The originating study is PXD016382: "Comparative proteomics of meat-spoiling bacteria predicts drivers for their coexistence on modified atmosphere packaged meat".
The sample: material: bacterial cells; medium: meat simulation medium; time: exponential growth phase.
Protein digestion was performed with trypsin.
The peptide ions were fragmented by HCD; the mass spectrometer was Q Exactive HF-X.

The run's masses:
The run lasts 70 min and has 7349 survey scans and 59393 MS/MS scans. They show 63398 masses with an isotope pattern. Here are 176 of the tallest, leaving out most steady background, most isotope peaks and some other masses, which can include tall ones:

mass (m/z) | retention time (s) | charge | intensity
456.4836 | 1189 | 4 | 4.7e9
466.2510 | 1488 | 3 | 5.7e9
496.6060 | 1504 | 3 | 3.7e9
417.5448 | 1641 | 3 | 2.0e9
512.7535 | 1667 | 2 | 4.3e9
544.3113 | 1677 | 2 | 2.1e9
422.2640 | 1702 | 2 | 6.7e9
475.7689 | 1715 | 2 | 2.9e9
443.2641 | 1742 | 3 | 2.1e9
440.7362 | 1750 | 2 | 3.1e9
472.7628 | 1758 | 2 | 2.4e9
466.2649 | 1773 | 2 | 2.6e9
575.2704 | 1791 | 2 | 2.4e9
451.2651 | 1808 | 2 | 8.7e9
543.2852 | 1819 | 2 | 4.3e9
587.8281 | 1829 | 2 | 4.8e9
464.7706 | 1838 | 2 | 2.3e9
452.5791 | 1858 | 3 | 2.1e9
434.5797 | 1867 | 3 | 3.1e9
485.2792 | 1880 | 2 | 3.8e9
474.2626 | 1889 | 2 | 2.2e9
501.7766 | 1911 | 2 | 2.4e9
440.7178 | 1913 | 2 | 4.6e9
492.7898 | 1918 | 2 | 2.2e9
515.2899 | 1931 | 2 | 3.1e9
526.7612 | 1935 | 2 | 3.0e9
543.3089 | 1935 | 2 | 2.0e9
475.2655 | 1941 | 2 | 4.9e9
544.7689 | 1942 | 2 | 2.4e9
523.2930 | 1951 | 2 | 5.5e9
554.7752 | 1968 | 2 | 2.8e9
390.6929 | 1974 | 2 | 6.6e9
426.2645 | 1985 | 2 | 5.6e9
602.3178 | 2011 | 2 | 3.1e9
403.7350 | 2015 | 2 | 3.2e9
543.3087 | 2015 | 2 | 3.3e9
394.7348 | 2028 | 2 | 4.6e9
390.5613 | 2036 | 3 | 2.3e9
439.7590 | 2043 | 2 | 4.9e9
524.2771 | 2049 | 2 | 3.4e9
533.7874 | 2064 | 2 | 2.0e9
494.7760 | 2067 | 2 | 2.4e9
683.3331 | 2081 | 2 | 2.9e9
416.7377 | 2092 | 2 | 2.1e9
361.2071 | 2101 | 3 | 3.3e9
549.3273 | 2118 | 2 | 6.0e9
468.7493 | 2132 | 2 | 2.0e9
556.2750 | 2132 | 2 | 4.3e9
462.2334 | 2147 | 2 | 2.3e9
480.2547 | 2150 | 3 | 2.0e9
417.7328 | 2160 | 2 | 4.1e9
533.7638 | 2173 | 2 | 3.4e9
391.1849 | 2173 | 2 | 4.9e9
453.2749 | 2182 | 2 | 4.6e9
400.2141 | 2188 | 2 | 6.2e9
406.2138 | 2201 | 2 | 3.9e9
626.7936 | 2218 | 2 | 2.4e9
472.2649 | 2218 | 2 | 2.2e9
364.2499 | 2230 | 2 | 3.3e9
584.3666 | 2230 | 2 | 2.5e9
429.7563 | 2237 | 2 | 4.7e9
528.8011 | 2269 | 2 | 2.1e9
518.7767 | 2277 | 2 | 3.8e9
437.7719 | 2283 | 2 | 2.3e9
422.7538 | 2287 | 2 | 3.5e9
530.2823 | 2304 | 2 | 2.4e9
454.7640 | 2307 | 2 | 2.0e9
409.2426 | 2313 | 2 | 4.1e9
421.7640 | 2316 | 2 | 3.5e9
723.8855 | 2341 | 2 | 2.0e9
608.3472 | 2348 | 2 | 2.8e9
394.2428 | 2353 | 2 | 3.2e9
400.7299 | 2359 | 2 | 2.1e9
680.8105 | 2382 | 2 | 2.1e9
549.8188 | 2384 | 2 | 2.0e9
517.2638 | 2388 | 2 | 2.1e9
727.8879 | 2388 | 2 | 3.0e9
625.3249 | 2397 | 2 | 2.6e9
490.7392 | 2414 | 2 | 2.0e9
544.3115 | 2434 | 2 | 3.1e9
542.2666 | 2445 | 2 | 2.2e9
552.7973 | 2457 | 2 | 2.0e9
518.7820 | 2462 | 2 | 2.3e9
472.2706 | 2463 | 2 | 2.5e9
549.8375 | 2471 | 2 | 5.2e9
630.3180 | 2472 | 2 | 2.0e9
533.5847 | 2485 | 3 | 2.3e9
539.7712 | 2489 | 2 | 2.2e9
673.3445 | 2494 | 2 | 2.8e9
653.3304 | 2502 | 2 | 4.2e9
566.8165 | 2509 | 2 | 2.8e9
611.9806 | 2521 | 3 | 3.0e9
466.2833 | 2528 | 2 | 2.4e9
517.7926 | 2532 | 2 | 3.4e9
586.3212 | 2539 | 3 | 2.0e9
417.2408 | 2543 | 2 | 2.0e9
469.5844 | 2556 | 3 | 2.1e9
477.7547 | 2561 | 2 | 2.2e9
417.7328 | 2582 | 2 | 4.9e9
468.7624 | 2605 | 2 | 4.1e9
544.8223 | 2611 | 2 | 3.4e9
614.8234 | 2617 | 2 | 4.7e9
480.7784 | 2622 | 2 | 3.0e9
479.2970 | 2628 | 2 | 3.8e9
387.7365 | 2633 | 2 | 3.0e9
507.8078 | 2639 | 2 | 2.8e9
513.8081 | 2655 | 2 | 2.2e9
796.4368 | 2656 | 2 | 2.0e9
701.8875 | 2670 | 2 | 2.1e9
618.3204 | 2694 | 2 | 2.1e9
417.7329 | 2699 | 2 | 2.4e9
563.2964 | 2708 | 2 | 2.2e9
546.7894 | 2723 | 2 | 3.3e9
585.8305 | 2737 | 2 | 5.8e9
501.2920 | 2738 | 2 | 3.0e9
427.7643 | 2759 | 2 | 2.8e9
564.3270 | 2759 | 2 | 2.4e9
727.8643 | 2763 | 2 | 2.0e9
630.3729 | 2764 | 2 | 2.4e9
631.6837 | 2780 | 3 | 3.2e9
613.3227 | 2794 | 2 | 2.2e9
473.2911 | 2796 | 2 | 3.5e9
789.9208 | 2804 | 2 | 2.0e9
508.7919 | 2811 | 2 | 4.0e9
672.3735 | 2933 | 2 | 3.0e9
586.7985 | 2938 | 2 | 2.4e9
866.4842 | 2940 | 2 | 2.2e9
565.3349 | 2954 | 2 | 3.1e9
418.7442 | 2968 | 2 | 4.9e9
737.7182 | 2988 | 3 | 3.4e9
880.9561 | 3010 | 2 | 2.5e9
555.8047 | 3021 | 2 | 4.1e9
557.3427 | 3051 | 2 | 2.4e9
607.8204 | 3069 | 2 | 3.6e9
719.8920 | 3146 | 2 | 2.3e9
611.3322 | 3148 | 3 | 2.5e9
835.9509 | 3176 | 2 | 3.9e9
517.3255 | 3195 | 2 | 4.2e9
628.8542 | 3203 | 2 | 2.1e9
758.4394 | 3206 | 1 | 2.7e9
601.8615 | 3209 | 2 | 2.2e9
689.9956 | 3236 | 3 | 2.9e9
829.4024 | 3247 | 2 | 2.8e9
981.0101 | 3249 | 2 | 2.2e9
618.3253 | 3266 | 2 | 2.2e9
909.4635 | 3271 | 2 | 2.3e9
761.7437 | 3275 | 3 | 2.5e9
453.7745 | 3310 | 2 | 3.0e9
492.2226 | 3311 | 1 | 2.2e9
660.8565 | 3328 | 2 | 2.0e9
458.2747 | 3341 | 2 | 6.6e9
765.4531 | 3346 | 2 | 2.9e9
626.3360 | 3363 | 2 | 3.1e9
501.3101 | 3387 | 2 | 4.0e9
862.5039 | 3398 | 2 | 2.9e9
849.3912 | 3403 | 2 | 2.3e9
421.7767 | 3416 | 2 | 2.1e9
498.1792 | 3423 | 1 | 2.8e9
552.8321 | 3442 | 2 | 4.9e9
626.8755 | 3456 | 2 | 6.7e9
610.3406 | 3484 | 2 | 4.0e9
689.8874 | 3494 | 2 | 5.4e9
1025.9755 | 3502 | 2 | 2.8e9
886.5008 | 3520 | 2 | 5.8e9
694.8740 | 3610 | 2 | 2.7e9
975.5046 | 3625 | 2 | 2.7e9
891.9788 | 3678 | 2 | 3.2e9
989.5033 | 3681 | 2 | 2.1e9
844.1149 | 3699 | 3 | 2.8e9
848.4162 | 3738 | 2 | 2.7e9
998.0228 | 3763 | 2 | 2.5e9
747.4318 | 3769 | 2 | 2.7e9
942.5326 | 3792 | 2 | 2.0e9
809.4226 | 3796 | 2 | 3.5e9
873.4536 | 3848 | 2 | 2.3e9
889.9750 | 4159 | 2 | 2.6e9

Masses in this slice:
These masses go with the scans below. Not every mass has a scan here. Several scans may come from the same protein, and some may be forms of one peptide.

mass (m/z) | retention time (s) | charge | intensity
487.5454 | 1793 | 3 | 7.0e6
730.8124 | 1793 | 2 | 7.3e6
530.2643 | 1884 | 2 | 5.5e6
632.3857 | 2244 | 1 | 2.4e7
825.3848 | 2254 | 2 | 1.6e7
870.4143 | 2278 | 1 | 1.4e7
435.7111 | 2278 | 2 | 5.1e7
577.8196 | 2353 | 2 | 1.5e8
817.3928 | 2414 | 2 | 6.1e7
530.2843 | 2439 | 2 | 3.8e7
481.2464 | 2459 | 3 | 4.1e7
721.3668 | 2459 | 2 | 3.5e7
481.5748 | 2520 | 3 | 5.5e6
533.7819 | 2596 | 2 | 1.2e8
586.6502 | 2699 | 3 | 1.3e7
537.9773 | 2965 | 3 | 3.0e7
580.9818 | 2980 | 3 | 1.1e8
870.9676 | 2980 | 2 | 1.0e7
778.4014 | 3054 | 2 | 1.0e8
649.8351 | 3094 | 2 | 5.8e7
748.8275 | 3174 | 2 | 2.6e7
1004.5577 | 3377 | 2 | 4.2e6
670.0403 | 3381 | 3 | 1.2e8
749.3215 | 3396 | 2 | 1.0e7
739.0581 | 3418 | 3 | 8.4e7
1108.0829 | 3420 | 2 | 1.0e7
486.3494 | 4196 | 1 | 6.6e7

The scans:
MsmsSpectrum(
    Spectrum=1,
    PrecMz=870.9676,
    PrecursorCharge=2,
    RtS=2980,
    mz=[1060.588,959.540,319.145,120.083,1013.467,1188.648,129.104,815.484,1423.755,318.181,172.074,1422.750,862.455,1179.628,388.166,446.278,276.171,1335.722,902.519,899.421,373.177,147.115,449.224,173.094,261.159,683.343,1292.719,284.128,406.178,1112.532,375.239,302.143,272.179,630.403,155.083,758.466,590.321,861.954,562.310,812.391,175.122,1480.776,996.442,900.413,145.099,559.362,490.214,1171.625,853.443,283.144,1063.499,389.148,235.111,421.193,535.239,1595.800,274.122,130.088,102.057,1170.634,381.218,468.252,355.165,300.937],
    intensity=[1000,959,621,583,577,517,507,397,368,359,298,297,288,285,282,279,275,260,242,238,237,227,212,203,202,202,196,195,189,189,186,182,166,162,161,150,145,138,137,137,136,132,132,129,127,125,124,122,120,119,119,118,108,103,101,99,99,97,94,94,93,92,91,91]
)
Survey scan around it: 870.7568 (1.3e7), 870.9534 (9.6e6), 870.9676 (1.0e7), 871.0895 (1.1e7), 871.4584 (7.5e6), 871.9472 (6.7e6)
Match: WIGPRPETIELMGNK
Match confidence: probable
Marked peaks: E immonium = 102.057; y1-H2O = 129.104; y1-NH3 = 130.088; y1 = 147.115; y2 = 261.159; a2 = 272.179; y3 = 318.181; y4 = 449.224; y5 = 562.310; b10^2 = 590.321; precursor-NH3^2 = 862.455; b10 = 1179.628; b11 = 1292.719; b12 = 1423.755; b13 = 1480.776
Another precursor seems to contribute: NGFSFQTGSGGAALAVTR/2 at m/z 870.95, with b2 = 172.074; y1 = 175.122; y2 = 276.171; b3 = 319.145; y3 = 375.239; b4 = 406.178; y4 = 446.278; y5 = 559.362; y6 = 630.403; y8 = 758.466; y9 = 815.484; y10 = 902.519; y11 = 959.540; y12 = 1060.588; y13 = 1188.648; y14 = 1335.722; y15 = 1422.750

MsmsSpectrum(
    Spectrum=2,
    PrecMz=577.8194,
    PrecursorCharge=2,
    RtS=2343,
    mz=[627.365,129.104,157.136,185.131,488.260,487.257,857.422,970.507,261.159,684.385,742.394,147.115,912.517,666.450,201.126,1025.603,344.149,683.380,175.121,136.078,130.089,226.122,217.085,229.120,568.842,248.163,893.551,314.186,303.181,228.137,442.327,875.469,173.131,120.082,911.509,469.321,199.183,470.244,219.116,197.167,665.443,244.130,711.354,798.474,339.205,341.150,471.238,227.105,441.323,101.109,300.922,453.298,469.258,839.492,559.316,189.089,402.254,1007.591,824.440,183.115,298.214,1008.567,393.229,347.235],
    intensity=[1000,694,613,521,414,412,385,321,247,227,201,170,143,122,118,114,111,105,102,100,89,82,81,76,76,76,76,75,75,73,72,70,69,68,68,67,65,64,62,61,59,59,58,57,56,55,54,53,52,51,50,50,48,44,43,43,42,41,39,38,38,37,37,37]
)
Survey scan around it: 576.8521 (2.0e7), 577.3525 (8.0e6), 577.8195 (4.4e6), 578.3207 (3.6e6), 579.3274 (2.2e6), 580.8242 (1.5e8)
Match: ALLDDPQVQR
Match confidence: secure
Marked peaks: a2 = 157.136; y1 = 175.121; b2 = 185.131; b3 = 298.214; y2 = 303.181; y5^2 = 314.186; int(DPQ) = 341.150; int(LDD) = 344.149; y3 = 402.254; y5 = 627.365; y6 = 742.394; y7 = 857.422; y8 = 970.507
Another precursor seems to contribute: KLNLPVPENK/2 at m/z 576.35, with y1 = 147.115; y2 = 261.159; b4 = 469.321; y4 = 487.257; b6 = 665.443; y6 = 683.380

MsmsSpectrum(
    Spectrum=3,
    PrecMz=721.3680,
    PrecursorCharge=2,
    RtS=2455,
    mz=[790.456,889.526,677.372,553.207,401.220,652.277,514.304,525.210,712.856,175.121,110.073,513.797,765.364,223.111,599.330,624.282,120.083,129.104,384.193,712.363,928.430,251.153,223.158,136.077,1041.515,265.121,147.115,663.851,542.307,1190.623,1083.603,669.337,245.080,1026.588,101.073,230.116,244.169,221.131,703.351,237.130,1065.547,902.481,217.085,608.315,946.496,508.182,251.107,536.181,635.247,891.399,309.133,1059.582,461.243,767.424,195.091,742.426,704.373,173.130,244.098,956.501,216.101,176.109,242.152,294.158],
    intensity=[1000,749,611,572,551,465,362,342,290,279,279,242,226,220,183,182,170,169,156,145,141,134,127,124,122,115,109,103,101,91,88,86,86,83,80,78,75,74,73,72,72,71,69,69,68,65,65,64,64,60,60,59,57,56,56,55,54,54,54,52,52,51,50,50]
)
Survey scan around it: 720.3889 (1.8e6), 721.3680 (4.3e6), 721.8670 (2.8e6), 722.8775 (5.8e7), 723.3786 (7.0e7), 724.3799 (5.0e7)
Match: DENGHVIYLPER
Match confidence: secure
Marked peaks: H immonium = 110.073; Y immonium = 136.077; y1 = 175.121; int(GH) = 195.091; int(EN-CO) = 216.101; a2 = 217.085; int(EN) = 244.098; b2 = 245.080; int(GHV) = 294.158; int(NGH) = 309.133; y3-NH3 = 384.193; y3 = 401.220; y8^2 = 513.797; y4 = 514.304; a5 = 525.210; b5-NH3 = 536.181; y9^2 = 542.307; b5 = 553.207; y10^2 = 599.330; a6 = 624.282; b6-NH3 = 635.247; b6 = 652.277; y11^2 = 663.851; y5 = 677.372; precursor-H2O^2 = 712.363; precursor-NH3^2 = 712.856; b7 = 765.364; y6 = 790.456; y7 = 889.526; b8 = 928.430; y8 = 1026.588; b9 = 1041.515; y9 = 1083.603

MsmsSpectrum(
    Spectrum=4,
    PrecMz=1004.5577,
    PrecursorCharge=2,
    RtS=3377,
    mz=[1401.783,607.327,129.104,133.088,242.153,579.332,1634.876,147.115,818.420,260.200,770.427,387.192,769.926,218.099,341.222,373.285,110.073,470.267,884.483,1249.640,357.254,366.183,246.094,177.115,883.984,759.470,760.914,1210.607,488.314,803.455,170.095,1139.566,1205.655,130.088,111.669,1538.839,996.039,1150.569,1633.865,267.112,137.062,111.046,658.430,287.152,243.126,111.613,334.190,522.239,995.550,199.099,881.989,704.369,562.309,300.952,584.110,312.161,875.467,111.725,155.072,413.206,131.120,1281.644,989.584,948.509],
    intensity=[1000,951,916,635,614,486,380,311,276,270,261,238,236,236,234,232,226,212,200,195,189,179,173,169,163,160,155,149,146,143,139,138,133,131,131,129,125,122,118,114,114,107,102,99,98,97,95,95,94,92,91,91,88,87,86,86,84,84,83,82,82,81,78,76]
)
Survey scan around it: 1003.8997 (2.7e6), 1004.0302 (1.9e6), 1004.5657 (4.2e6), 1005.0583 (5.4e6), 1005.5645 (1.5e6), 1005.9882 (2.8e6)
Match: IQVEHPVSEMVTGLDLIK
Match confidence: secure
Marked peaks: H immonium = 110.073; y1-H2O = 129.104; y1-NH3 = 130.088; y1 = 147.115; b2 = 242.153; y2 = 260.200; int(EH) = 267.112; int(HPV) = 334.190; b3 = 341.222; int(VEH) = 366.183; y3 = 373.285; int(TGLD) = 387.192; int(PVSE) = 413.206; b4 = 470.267; y4 = 488.314; a5 = 579.332; b5 = 607.327; y7 = 759.470; y14-H2O^2 = 760.914; y14^2 = 769.926; y14^2 isotope = 770.427; b7 = 803.455; b15^2 = 818.420; y16-NH3^2 = 875.467; y16^2 = 883.984; y16^2 isotope = 884.483; y9 = 989.584; precursor-H2O^2 = 995.550; precursor-NH3^2 = 996.039; b10 = 1150.569; y11 = 1205.655; b11 = 1249.640; y13 = 1401.783; y14 = 1538.839

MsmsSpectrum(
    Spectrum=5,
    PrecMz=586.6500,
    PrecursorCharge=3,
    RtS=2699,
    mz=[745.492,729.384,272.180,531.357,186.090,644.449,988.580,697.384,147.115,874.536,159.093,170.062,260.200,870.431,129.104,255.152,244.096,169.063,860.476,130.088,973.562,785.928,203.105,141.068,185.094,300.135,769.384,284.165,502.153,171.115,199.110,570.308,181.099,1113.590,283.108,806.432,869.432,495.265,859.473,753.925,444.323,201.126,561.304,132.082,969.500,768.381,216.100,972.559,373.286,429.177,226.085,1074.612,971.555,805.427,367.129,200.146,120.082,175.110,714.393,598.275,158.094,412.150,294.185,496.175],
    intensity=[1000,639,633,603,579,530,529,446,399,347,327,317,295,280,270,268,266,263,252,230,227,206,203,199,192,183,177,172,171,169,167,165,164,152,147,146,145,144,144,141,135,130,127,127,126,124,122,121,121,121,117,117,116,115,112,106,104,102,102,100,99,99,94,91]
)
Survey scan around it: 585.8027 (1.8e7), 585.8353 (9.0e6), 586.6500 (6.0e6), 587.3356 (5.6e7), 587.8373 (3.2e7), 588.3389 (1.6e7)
Match: WIGPRPETIELM[+15.9949]GNK isolated at M+1
Match confidence: outside chance
Marked peaks: y1-NH3 = 130.088; y1 = 147.115; W immonium = 159.093; a2 = 272.180; y13^2 = 729.384; y14^2 = 785.928

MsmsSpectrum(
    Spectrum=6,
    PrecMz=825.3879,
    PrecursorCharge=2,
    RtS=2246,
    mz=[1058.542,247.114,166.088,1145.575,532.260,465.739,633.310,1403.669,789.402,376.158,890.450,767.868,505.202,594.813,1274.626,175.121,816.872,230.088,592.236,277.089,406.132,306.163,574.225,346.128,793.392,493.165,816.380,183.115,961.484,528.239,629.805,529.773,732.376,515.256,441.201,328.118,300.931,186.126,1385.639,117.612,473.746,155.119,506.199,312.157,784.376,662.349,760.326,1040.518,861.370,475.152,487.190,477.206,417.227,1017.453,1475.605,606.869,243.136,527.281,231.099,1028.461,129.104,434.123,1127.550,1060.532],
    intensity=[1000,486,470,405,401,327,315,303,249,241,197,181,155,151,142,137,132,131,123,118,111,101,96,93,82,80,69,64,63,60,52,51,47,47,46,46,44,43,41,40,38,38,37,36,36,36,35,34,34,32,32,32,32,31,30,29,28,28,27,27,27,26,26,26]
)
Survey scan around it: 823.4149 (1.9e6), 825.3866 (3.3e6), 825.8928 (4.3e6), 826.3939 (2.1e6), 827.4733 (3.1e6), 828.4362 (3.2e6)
Match: VM[+15.9949]EESPATGVTPEMR
Match confidence: secure
Marked peaks: y1 = 175.121; b2-CH4SO = 183.115; b2 = 247.114; int(M[+15.9949]E) = 277.089; y2 = 306.163; b3-CH4SO = 312.157; int(EES-H2O) = 328.118; int(EES) = 346.128; b3 = 376.158; int(M[+15.9949]EE) = 406.132; b4-CH4SO = 441.201; a4 = 477.206; b4-H2O = 487.190; int(M[+15.9949]EES) = 493.165; b4 = 505.202; b5-CH4SO = 528.239; y10^2 = 529.773; y4 = 532.260; b5-H2O = 574.225; b5 = 592.236; y5 = 633.310; y6 = 732.376; b7 = 760.326; y7 = 789.402; precursor-CH4SO^2 = 793.392; precursor-H2O^2 = 816.380; precursor-NH3^2 = 816.872; b8 = 861.370; y8 = 890.450; y9 = 961.484; y10 = 1058.542; y11 = 1145.575; y12 = 1274.626; y13 = 1403.669

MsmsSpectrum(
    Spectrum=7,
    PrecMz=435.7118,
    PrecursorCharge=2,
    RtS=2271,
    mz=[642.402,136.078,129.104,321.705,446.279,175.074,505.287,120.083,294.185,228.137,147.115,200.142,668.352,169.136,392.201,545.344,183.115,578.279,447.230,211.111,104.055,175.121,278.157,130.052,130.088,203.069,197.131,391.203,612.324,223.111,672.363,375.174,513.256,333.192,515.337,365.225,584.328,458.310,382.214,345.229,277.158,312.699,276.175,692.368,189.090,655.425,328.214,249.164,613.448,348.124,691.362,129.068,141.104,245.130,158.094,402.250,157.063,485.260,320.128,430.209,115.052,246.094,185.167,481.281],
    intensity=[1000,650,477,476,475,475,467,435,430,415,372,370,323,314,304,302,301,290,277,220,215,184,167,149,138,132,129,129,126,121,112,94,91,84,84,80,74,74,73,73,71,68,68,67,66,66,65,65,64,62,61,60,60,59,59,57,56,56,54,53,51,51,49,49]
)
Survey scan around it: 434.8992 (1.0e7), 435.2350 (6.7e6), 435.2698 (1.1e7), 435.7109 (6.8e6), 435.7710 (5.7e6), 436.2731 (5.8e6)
Match: DSYLNMK
Match confidence: secure
Marked peaks: M immonium = 104.055; y1-H2O = 129.104; y1-NH3 = 130.088; Y immonium = 136.078; y1 = 147.115; a2 = 175.074; b2 = 203.069; y2 = 278.157; b3-H2O = 348.124; y3-NH3 = 375.174; int(YLN) = 391.203; y3 = 392.201; y4 = 505.287; y5 = 668.352

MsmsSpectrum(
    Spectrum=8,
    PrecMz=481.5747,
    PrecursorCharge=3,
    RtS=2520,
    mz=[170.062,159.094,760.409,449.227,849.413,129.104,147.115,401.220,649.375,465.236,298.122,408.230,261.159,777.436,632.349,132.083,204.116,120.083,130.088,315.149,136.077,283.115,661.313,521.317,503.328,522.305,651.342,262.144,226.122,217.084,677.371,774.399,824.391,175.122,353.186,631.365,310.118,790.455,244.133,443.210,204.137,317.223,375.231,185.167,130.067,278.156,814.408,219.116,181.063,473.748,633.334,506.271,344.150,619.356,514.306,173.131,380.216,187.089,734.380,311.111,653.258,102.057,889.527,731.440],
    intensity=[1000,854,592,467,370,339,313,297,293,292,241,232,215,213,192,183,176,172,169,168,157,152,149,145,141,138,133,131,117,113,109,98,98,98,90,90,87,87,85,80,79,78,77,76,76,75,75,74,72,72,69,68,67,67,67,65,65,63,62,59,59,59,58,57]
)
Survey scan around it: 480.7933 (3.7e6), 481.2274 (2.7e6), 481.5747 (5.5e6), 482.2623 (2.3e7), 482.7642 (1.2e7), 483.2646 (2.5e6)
Relative to scan 3, the neutral mass is about 0.98 Da heavier. Shared peaks include scan 3's y1, y3, y4, y5, y6 and y7. Shifted by that mass: scan 3's b6 to 653.258.
Match: DEN[+0.9840]GHVIYLPER
Match confidence: favoured
Marked peaks: E immonium = 102.057; Y immonium = 136.077; y1 = 175.122; a2 = 217.084; y3 = 401.220; y4 = 514.306; b6 = 653.258; y5 = 677.371; y6 = 790.455; y7 = 889.527

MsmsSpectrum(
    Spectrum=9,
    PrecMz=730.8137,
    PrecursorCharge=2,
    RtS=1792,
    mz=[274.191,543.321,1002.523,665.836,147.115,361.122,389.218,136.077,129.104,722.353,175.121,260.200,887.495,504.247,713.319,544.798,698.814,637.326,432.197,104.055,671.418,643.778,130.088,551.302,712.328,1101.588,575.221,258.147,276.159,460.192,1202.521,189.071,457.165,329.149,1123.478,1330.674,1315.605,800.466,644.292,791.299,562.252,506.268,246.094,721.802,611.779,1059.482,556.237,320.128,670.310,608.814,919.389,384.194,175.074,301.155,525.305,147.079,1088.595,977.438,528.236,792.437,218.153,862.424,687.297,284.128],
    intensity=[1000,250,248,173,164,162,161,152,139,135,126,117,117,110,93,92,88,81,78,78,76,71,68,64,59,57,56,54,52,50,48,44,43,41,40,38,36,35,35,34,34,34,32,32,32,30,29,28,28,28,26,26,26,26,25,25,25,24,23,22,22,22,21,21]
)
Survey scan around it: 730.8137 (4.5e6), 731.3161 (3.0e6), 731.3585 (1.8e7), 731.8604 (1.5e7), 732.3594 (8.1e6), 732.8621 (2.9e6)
Match: SSYGDDHM[+15.9949]YIEK
Match confidence: probable
Marked peaks: M immonium = 104.055; y1-H2O = 129.104; y1-NH3 = 130.088; Y immonium = 136.077; a2 = 147.079; y1 = 147.115; b2 = 175.074; y2-H2O = 258.147; y2 = 276.159; b3-H2O = 320.128; y9^2 = 562.252; y10-CH4SO^2 = 611.779; y10^2 = 643.778; y11^2 = 687.297; precursor-CH4SO^2 = 698.814; precursor-H2O^2 = 721.802; y9-CH4SO = 1059.482; y9 = 1123.478
Another precursor seems to contribute: MGGDVDSEKPGEIK/2 at m/z 731.36, with b2 = 189.071; b3 = 246.094; y2 = 260.200; b4 = 361.122; b5 = 460.192; y5 = 543.321; b6 = 575.221; y6 = 671.418; b8 = 791.299; y7 = 800.466; y8 = 887.495; b9 = 919.389; y9 = 1002.523; y10 = 1101.588; b12 = 1202.521; b13 = 1315.605; y13 = 1330.674

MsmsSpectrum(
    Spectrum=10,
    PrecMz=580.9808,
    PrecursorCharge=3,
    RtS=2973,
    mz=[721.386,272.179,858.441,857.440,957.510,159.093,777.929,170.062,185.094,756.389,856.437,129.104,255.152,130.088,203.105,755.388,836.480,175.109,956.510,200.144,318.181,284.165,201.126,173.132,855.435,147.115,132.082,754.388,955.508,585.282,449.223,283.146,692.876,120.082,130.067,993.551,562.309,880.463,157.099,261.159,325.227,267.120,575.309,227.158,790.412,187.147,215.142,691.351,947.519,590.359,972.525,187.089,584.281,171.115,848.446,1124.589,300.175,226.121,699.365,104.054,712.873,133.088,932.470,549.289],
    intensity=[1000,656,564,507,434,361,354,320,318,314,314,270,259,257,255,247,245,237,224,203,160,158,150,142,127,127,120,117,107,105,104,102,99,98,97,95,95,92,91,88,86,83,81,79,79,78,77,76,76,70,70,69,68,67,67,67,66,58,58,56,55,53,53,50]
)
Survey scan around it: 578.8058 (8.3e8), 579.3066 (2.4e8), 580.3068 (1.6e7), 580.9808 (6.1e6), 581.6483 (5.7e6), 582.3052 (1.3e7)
Same neutral mass as scan 1, at another charge and at about the same time. Shared peaks include that scan's y1, y2, y3, y4 and y5.
Match: WIGPRPETIELMGNK
Match confidence: secure
Marked peaks: M immonium = 104.054; y1-H2O = 129.104; y1-NH3 = 130.088; y1 = 147.115; W immonium = 159.093; y2 = 261.159; a2 = 272.179; b2 = 300.175; y3 = 318.181; y4 = 449.223; y5 = 562.309; precursor-NH3^3 = 575.309; y6 = 691.351; y12^2 = 692.876; y13-NH3^2 = 712.873; y13^2 = 721.386; y14^2 = 777.929

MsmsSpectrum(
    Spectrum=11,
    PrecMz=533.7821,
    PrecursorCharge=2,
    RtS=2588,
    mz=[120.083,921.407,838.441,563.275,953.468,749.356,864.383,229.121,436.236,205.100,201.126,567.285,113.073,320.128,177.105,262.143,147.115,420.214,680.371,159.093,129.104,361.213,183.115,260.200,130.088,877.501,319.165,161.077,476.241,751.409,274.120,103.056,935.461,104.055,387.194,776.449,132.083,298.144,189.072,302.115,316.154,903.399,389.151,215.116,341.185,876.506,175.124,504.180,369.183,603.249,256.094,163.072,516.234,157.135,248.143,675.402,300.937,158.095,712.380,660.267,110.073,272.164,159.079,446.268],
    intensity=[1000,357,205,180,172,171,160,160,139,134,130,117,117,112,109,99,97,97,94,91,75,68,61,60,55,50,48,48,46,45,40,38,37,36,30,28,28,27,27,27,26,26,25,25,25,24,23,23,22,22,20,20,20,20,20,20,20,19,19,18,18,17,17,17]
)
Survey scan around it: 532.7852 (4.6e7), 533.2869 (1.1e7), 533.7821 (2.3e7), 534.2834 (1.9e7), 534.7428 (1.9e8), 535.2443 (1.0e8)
Match: IDSALFTGDK
Match confidence: secure
Marked peaks: F immonium = 120.083; y1-H2O = 129.104; y1-NH3 = 130.088; y1 = 147.115; int(SA) = 159.079; a2 = 201.126; b2 = 229.121; y2 = 262.143; int(SAL) = 272.164; b3-H2O = 298.144; b3 = 316.154; y3 = 319.165; b4-H2O = 369.183; b4 = 387.194; y4 = 420.214; y5 = 567.285; y6 = 680.371; y7 = 751.409; y8 = 838.441; y9-H2O = 935.461; y9 = 953.468
Another precursor seems to contribute: FGDWSDVDK/2 at m/z 534.74, with b2 = 205.100; b3 = 320.128; y3 = 361.213; y4 = 476.241; y5 = 563.275; y6 = 749.356; y7 = 864.383; y8 = 921.407

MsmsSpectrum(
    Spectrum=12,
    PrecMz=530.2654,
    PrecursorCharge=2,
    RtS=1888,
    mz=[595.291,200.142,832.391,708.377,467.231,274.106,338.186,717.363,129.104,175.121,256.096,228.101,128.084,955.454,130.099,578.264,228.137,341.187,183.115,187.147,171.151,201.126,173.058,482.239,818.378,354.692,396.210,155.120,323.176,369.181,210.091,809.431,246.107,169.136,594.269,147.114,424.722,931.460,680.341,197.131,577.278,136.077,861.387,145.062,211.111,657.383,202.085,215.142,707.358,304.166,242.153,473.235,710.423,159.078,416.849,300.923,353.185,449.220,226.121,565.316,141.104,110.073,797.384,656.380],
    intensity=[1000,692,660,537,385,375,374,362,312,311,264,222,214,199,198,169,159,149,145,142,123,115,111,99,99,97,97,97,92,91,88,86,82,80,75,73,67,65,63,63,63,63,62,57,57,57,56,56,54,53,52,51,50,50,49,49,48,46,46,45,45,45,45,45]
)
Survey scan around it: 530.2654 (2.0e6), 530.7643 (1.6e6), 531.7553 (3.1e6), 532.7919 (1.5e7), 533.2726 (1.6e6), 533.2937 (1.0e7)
Match: no peptide assigned

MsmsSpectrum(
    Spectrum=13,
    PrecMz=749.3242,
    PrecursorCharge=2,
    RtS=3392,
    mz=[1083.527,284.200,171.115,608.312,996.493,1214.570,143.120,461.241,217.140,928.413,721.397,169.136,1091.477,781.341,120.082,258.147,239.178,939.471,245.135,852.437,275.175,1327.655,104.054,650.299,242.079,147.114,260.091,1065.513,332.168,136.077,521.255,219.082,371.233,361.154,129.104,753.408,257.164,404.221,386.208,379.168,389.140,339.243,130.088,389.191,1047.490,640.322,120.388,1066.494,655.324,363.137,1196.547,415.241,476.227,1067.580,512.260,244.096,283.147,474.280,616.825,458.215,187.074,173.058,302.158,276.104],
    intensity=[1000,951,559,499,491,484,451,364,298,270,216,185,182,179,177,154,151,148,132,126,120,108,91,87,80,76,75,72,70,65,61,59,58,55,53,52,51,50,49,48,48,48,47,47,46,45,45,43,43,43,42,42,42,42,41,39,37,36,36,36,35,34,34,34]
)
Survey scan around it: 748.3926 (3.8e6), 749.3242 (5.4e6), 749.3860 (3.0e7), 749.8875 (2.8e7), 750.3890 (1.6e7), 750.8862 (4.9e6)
Match: N[+0.9840]GSFYFMEMNTR
Match confidence: probable
Marked peaks: M immonium = 104.054; F immonium = 120.082; Y immonium = 136.077; b2 = 173.058; b3-H2O = 242.079; b3 = 260.091; y4 = 521.255; y5 = 650.299; y6 = 781.341; y7 = 928.413; y8 = 1091.477

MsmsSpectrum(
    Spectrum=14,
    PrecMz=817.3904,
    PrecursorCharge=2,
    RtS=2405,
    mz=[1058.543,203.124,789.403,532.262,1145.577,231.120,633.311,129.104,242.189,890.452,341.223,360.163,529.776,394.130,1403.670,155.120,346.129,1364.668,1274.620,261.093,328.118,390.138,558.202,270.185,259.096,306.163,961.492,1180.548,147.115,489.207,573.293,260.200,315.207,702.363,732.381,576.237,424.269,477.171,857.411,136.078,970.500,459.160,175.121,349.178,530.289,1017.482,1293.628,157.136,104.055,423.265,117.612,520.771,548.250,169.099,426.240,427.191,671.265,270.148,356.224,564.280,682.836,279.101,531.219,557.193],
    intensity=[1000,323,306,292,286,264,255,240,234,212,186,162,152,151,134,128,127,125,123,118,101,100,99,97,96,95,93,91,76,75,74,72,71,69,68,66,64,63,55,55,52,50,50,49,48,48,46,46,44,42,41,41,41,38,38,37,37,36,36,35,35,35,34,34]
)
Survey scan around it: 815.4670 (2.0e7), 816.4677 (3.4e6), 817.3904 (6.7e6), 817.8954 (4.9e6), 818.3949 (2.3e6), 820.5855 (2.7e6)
Compared with scan 6, this peptide measures about 15.99 Da lighter. Recurring here: scan 6's y7, y8, y9, y10, y10^2, y11, y12 and y13. Shifted by that mass: scan 6's b2 to 231.120, b3 to 360.163, b4 to 489.207, b5 to 576.237.
Match: VMEESPATGVTPEMR
Match confidence: secure
Marked peaks: M immonium = 104.055; int(PA) = 169.099; y1 = 175.121; a2 = 203.124; b2 = 231.120; int(EE) = 259.096; int(ME) = 261.093; int(PAT) = 270.148; y2 = 306.163; int(EES-H2O) = 328.118; int(EES) = 346.129; b3 = 360.163; int(MEE) = 390.138; int(PATGV) = 426.240; int(MEES) = 477.171; b4 = 489.207; y10-H2O^2 = 520.771; y10^2 = 529.776; y4 = 532.262; y11^2 = 573.293; b5 = 576.237; y5 = 633.311; y6 = 732.381; y7 = 789.403; y8 = 890.452; y9 = 961.492; y10 = 1058.543; y11 = 1145.577; y12 = 1274.620; y13 = 1403.670

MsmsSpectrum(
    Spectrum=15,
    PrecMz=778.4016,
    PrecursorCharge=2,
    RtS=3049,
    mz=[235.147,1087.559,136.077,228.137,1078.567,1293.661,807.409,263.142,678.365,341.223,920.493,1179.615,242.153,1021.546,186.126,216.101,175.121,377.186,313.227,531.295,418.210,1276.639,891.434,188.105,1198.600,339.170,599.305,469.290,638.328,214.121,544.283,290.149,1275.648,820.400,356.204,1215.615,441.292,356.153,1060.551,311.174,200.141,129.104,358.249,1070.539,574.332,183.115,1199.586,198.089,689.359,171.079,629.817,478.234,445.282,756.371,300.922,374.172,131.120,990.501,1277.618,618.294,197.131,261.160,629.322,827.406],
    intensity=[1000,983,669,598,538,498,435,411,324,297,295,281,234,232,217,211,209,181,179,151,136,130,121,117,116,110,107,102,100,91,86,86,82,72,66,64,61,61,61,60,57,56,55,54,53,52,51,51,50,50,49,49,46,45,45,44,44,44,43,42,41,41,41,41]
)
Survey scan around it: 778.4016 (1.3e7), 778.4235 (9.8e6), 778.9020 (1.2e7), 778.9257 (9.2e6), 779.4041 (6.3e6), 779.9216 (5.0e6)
Match: YVNTGTIEFLQDR
Match confidence: secure
Marked peaks: Y immonium = 136.077; y1 = 175.121; int(VN-CO) = 186.126; int(NT-CO) = 188.105; int(NT-H2O) = 198.089; int(VN) = 214.121; int(NT) = 216.101; a2 = 235.147; int(LQ) = 242.153; b2 = 263.142; y2 = 290.149; int(NTGT) = 374.172; b3 = 377.186; y3 = 418.210; b4 = 478.234; y4 = 531.295; b6-H2O = 618.294; y11-H2O^2 = 638.328; y5 = 678.365; y6 = 807.409; y7 = 920.493; y8 = 1021.546; y9-H2O = 1060.551; y9 = 1078.567; y10 = 1179.615; y11-H2O = 1275.648; y11-NH3 = 1276.639; y11 = 1293.661
Another precursor seems to contribute: AGVLQPVAMDELANK/2 at m/z 778.43, with b3 = 228.137; y2 = 261.160; b4 = 341.223; y4 = 445.282; y6 = 689.359; y7 = 820.400; y8 = 891.434; y9 = 990.501; y10 = 1087.559; y11 = 1215.615

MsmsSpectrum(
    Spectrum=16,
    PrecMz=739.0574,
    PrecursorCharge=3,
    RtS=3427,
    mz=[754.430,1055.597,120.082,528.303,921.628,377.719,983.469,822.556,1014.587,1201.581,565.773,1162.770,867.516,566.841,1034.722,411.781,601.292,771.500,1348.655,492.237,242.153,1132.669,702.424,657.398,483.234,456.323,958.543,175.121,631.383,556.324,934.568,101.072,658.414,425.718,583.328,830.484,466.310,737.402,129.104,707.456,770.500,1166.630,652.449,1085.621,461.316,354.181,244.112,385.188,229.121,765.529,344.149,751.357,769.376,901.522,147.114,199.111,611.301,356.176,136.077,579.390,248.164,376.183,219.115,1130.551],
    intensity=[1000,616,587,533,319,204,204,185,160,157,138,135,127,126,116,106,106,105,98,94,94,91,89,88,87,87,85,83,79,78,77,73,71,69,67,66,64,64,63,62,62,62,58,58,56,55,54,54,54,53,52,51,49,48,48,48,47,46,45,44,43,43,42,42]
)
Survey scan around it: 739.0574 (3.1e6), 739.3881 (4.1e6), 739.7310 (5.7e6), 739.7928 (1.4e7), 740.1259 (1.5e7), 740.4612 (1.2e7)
Match: HFAPSAGTVDFAFLPTGGPGIR
Match confidence: probable
Marked peaks: F immonium = 120.082; y1 = 175.121; int(PT) = 199.111; int(FA) = 219.115; b3 = 356.176; b8-H2O^2 = 376.183; y8^2 = 377.719; b8^2 = 385.188; b9-H2O^2 = 425.718; b10-H2O^2 = 483.234; b10^2 = 492.237; y6 = 556.324; b11^2 = 565.773; b12^2 = 601.292; b6 = 611.301; y8-NH3 = 737.402; b8-H2O = 751.357; y8 = 754.430; b8 = 769.376; y9 = 867.516; b10 = 983.469; y10 = 1014.587; y11 = 1085.621; b12 = 1201.581; b13 = 1348.655

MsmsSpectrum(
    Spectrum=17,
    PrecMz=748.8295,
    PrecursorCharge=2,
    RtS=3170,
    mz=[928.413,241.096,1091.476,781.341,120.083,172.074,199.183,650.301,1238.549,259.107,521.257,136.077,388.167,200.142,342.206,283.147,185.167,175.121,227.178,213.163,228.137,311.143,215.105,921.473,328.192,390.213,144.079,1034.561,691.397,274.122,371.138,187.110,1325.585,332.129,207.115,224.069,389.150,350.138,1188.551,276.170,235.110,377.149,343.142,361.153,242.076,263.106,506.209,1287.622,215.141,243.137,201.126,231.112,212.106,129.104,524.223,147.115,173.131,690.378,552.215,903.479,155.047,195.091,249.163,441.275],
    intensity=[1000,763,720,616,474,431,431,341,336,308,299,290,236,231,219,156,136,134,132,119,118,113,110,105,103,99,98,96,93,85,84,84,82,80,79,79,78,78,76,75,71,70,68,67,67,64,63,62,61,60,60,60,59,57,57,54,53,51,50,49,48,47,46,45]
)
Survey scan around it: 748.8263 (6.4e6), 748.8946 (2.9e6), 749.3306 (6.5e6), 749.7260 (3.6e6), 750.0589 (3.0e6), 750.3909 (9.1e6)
Against scan 13, the neutral mass is about 0.99 Da lighter. The peaks in common include that scan's y4, y5, y6, y7 and y8. Shifted by that mass: that scan's b2 to 172.074, b3 to 259.107.
Match: NGSFYFMEMNTR
Match confidence: secure
Marked peaks: F immonium = 120.083; Y immonium = 136.077; a2 = 144.079; b2-NH3 = 155.047; b2 = 172.074; y1 = 175.121; int(SF-CO) = 207.115; a3 = 231.112; int(SF) = 235.110; b3-H2O = 241.096; b3 = 259.107; y2 = 276.170; int(FY-CO) = 283.147; int(FY) = 311.143; b4-H2O = 388.167; b4-NH3 = 389.150; y3 = 390.213; y4 = 521.257; b5-NH3 = 552.215; y5 = 650.301; y6 = 781.341; y7 = 928.413; y8 = 1091.476; y9 = 1238.549; y10 = 1325.585

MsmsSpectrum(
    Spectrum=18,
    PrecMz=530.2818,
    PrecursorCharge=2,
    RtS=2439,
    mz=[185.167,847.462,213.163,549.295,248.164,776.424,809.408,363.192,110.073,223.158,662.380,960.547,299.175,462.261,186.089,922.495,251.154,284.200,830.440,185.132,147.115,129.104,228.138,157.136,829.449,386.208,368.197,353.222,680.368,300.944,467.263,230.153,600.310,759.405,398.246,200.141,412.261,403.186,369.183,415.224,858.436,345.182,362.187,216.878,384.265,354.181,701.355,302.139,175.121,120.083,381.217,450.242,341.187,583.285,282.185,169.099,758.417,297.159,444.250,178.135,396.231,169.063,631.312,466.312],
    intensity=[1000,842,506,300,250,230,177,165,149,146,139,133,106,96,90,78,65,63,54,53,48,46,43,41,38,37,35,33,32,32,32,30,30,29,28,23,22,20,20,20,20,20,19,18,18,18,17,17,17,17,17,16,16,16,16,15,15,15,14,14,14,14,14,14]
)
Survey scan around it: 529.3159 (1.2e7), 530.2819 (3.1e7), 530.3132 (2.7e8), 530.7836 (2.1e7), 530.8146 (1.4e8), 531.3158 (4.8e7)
Match: HIEMQVFR
Match confidence: probable
Marked peaks: H immonium = 110.073; F immonium = 120.083; y1 = 175.121; a2 = 223.158; b2 = 251.154; b3-H2O = 362.187; y5 = 680.368; y6 = 809.408; y7 = 922.495
Another precursor seems to contribute: VLANLSVDTK/2 at m/z 530.31, with y1 = 147.115; b2 = 213.163; y2 = 248.164; b3 = 284.200; y3 = 363.192; b4 = 398.246; y4 = 462.261; y5 = 549.295; y6 = 662.380; y7 = 776.424; y8 = 847.462; y9 = 960.547

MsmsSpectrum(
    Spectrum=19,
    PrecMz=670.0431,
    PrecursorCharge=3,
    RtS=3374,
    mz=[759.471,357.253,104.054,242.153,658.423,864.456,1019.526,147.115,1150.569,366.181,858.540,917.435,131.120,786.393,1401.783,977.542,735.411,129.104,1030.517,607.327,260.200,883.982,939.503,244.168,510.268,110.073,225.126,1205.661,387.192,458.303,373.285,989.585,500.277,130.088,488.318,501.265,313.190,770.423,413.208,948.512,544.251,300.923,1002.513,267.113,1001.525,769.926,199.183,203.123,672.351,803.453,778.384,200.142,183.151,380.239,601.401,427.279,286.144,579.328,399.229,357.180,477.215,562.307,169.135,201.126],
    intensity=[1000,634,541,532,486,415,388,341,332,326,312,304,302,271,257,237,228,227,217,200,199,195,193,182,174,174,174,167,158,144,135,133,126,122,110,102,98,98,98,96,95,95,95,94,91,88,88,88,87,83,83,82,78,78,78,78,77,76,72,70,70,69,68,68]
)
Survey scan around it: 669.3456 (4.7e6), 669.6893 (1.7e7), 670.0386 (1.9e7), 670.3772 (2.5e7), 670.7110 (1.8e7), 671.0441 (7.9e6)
The same neutral mass as scan 4, in a different charge state and at about the same time. The peaks in common include that scan's y3, y4, y7, y9, y11, y13, y14^2 and y16^2.
Match: IQVEHPVSEMVTGLDLIK
Match confidence: secure
Marked peaks: M immonium = 104.054; H immonium = 110.073; y1-H2O = 129.104; y1-NH3 = 130.088; y1 = 147.115; int(VT) = 201.126; b2-NH3 = 225.126; b2 = 242.153; y2 = 260.200; int(EH) = 267.113; int(GLD) = 286.144; int(QVE) = 357.180; int(VEH) = 366.181; y3 = 373.285; y7^2 = 380.239; int(TGLD) = 387.192; int(GLDL) = 399.229; int(PVSE) = 413.208; y4 = 488.318; b9-H2O^2 = 501.265; b9^2 = 510.268; int(PVSEM) = 544.251; a5 = 579.328; y5 = 601.401; b5 = 607.327; y6 = 658.423; y7 = 759.471; y14^2 = 769.926; y14^2 isotope = 770.423; b7 = 803.453; y8 = 858.540; y16^2 = 883.982; y17-NH3^2 = 939.503; y9 = 989.585; b9-H2O = 1001.525; b9 = 1019.526; b10 = 1150.569; y11 = 1205.661; y13 = 1401.783
Another precursor seems to contribute: NMKPLSDMLIENYTPLK/3 at m/z 669.69, with y3 = 357.253; y4 = 458.303; y6 = 735.411; b7 = 786.393; y7 = 864.456; b8 = 917.435; y8 = 977.542; b9 = 1030.517

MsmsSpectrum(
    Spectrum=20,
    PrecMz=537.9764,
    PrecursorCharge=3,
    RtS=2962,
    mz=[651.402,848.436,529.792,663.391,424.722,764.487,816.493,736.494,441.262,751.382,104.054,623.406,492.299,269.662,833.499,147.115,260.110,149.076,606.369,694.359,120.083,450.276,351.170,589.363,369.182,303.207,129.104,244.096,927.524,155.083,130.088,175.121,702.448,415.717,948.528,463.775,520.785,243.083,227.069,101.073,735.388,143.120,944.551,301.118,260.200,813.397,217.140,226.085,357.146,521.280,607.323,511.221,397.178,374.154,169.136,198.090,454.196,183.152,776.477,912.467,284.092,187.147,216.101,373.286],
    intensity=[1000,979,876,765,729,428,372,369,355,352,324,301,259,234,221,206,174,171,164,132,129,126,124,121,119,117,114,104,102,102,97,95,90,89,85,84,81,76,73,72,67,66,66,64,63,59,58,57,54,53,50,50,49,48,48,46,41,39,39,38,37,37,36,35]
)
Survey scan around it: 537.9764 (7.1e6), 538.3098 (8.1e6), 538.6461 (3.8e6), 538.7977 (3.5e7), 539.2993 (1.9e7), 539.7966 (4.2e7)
Match: RANVPIIPGSDGFIR
Match confidence: secure
Marked peaks: F immonium = 120.083; int(PG) = 155.083; y1 = 175.121; b5^2 = 269.662; int(PGSD) = 357.146; y8-H2O^2 = 415.717; y8^2 = 424.722; b4 = 441.262; y4 = 492.299; y5 = 607.323; a6 = 623.406; b6 = 651.402; y6 = 694.359; a7 = 736.494; y7 = 751.382; b7 = 764.487; y8 = 848.436
Another precursor seems to contribute: QDGLGGVFGVK/2 at m/z 538.80, with y1 = 147.115; b2 = 244.096; b3 = 301.118; y3 = 303.207; y4 = 450.276; y6 = 606.369; y7 = 663.391; y8 = 776.477; y9 = 833.499; y10 = 948.528

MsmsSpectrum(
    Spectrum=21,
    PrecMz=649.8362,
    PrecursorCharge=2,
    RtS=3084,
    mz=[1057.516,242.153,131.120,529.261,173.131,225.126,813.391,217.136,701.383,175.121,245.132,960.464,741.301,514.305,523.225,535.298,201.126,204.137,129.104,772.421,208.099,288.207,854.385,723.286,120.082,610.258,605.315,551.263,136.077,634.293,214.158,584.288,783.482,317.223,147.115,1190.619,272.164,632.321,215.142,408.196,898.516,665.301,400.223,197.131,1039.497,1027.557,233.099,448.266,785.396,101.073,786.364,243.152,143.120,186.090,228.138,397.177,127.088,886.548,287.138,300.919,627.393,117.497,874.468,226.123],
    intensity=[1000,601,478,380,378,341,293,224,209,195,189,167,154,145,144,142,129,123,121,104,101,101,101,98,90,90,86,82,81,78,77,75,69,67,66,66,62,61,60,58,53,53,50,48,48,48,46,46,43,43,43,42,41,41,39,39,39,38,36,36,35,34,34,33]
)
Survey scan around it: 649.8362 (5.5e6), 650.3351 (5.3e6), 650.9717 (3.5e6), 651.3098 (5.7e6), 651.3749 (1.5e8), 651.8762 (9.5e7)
Match: IQPFYDSMIGK
Match confidence: secure
Marked peaks: Q immonium = 101.073; F immonium = 120.082; y1-H2O = 129.104; Y immonium = 136.077; y1 = 147.115; y2 = 204.137; a2 = 214.158; int(PF-CO) = 217.136; b2-NH3 = 225.126; int(QP) = 226.123; b2 = 242.153; int(PF) = 245.132; y3 = 317.223; int(PFY) = 408.196; y4 = 448.266; int(PFYD) = 523.225; y9^2 = 529.261; y5 = 535.298; y10-H2O^2 = 584.288; int(PFYDS) = 610.258; b5-NH3 = 632.321; int(PFYDSM) = 741.301; y7 = 813.391; y8 = 960.464; y9-H2O = 1039.497; y9 = 1057.516

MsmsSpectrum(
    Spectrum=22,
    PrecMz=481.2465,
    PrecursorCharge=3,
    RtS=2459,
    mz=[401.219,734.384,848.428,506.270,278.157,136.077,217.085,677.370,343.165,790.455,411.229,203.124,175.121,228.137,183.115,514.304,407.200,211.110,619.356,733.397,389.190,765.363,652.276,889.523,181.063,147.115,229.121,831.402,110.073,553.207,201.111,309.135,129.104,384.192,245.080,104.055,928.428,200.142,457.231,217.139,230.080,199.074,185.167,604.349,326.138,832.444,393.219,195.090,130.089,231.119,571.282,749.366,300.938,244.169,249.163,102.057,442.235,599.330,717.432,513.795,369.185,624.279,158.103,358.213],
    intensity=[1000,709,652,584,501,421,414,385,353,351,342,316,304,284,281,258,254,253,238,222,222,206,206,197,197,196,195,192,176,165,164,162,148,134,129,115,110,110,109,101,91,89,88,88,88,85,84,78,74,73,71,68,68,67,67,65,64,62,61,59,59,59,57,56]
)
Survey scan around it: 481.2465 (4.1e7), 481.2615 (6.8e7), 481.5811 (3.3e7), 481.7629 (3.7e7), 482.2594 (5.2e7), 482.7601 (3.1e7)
Same neutral mass as scan 3, in a different charge state and at about the same time. Recurring here: that scan's y1, y3, y4, y5, y6, y7, y8^2 and y10^2.
Match: DENGHVIYLPER
Match confidence: secure
Marked peaks: E immonium = 102.057; H immonium = 110.073; Y immonium = 136.077; y1 = 175.121; y3^2 = 201.111; a2 = 217.085; b2 = 245.080; int(NGH) = 309.135; y3-NH3 = 384.192; y3 = 401.219; y8^2 = 513.795; y4 = 514.304; b5 = 553.207; y10^2 = 599.330; a6 = 624.279; b6 = 652.276; y5 = 677.370; b7 = 765.363; y6 = 790.455; y7 = 889.523; b8 = 928.428
Another precursor seems to contribute: LNDIVEMK/2 at m/z 481.26, with y1 = 147.115; b2 = 228.137; y2 = 278.157; b3 = 343.165; y3 = 407.200; y4 = 506.270; y5 = 619.356; y6 = 734.384; y7 = 848.428

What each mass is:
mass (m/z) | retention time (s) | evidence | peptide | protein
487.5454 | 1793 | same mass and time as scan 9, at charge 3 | SSYGDDHM[+15.9949]YIEK | biotin carboxylase (A0A9Q3SXG6)
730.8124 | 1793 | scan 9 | SSYGDDHM[+15.9949]YIEK | biotin carboxylase (A0A9Q3SXG6)
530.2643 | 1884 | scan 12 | unknown | -
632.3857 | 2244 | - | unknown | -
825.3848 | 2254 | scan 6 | VM[+15.9949]EESPATGVTPEMR | biotin carboxylase (A0A9Q3SXG6)
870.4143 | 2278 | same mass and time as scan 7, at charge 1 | DSYLNMK | biotin carboxylase (A0A9Q3SXG6)
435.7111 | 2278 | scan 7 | DSYLNMK | biotin carboxylase (A0A9Q3SXG6)
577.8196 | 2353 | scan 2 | ALLDDPQVQR | biotin carboxylase (A0A9Q3SXG6)
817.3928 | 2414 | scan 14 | VMEESPATGVTPEMR | biotin carboxylase (A0A9Q3SXG6)
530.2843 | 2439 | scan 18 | HIEMQVFR | biotin carboxylase (A0A9Q3SXG6)
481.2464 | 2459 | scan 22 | DENGHVIYLPER | biotin carboxylase (A0A9Q3SXG6)
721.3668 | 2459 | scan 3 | DENGHVIYLPER | biotin carboxylase (A0A9Q3SXG6)
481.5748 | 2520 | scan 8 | DEN[+0.9840]GHVIYLPER (uncertain) | biotin carboxylase (A0A9Q3SXG6), if the peptide is right
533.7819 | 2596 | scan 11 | IDSALFTGDK | biotin carboxylase (A0A9Q3SXG6)
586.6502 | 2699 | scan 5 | WIGPRPETIELM[+15.9949]GNK isolated at M+1 (only a guess) | biotin carboxylase (A0A9Q3SXG6), if the peptide is right
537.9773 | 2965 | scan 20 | RANVPIIPGSDGFIR | biotin carboxylase (A0A9Q3SXG6)
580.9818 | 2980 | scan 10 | WIGPRPETIELMGNK | biotin carboxylase (A0A9Q3SXG6)
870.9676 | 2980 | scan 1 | WIGPRPETIELMGNK | biotin carboxylase (A0A9Q3SXG6)
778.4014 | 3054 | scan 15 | YVNTGTIEFLQDR | biotin carboxylase (A0A9Q3SXG6)
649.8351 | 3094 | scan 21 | IQPFYDSMIGK | biotin carboxylase (A0A9Q3SXG6)
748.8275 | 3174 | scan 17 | NGSFYFMEMNTR | biotin carboxylase (A0A9Q3SXG6)
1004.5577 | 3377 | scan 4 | IQVEHPVSEMVTGLDLIK | biotin carboxylase (A0A9Q3SXG6)
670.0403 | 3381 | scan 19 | IQVEHPVSEMVTGLDLIK | biotin carboxylase (A0A9Q3SXG6)
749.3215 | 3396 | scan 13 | N[+0.9840]GSFYFMEMNTR | biotin carboxylase (A0A9Q3SXG6)
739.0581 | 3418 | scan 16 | HFAPSAGTVDFAFLPTGGPGIR | biotin carboxylase (A0A9Q3SXG6)
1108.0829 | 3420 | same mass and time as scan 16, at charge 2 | HFAPSAGTVDFAFLPTGGPGIR | biotin carboxylase (A0A9Q3SXG6)
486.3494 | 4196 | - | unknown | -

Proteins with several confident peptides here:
- Scans 1, 2, 3, 4, 6, 7, 9, 10, 11, 13, 14, 15, 16, 17, 18, 19, 20, 21 and 22: 14 peptides of biotin carboxylase (C122C_0889, A0A9Q3SXG6). These scans cover residues 58-64, 102-116, 125-139, 190-201, 208-227, 238-252, 268-310, 347-389 and 425-434 of its 458 residues. Scans 5 and 8 may belong here too.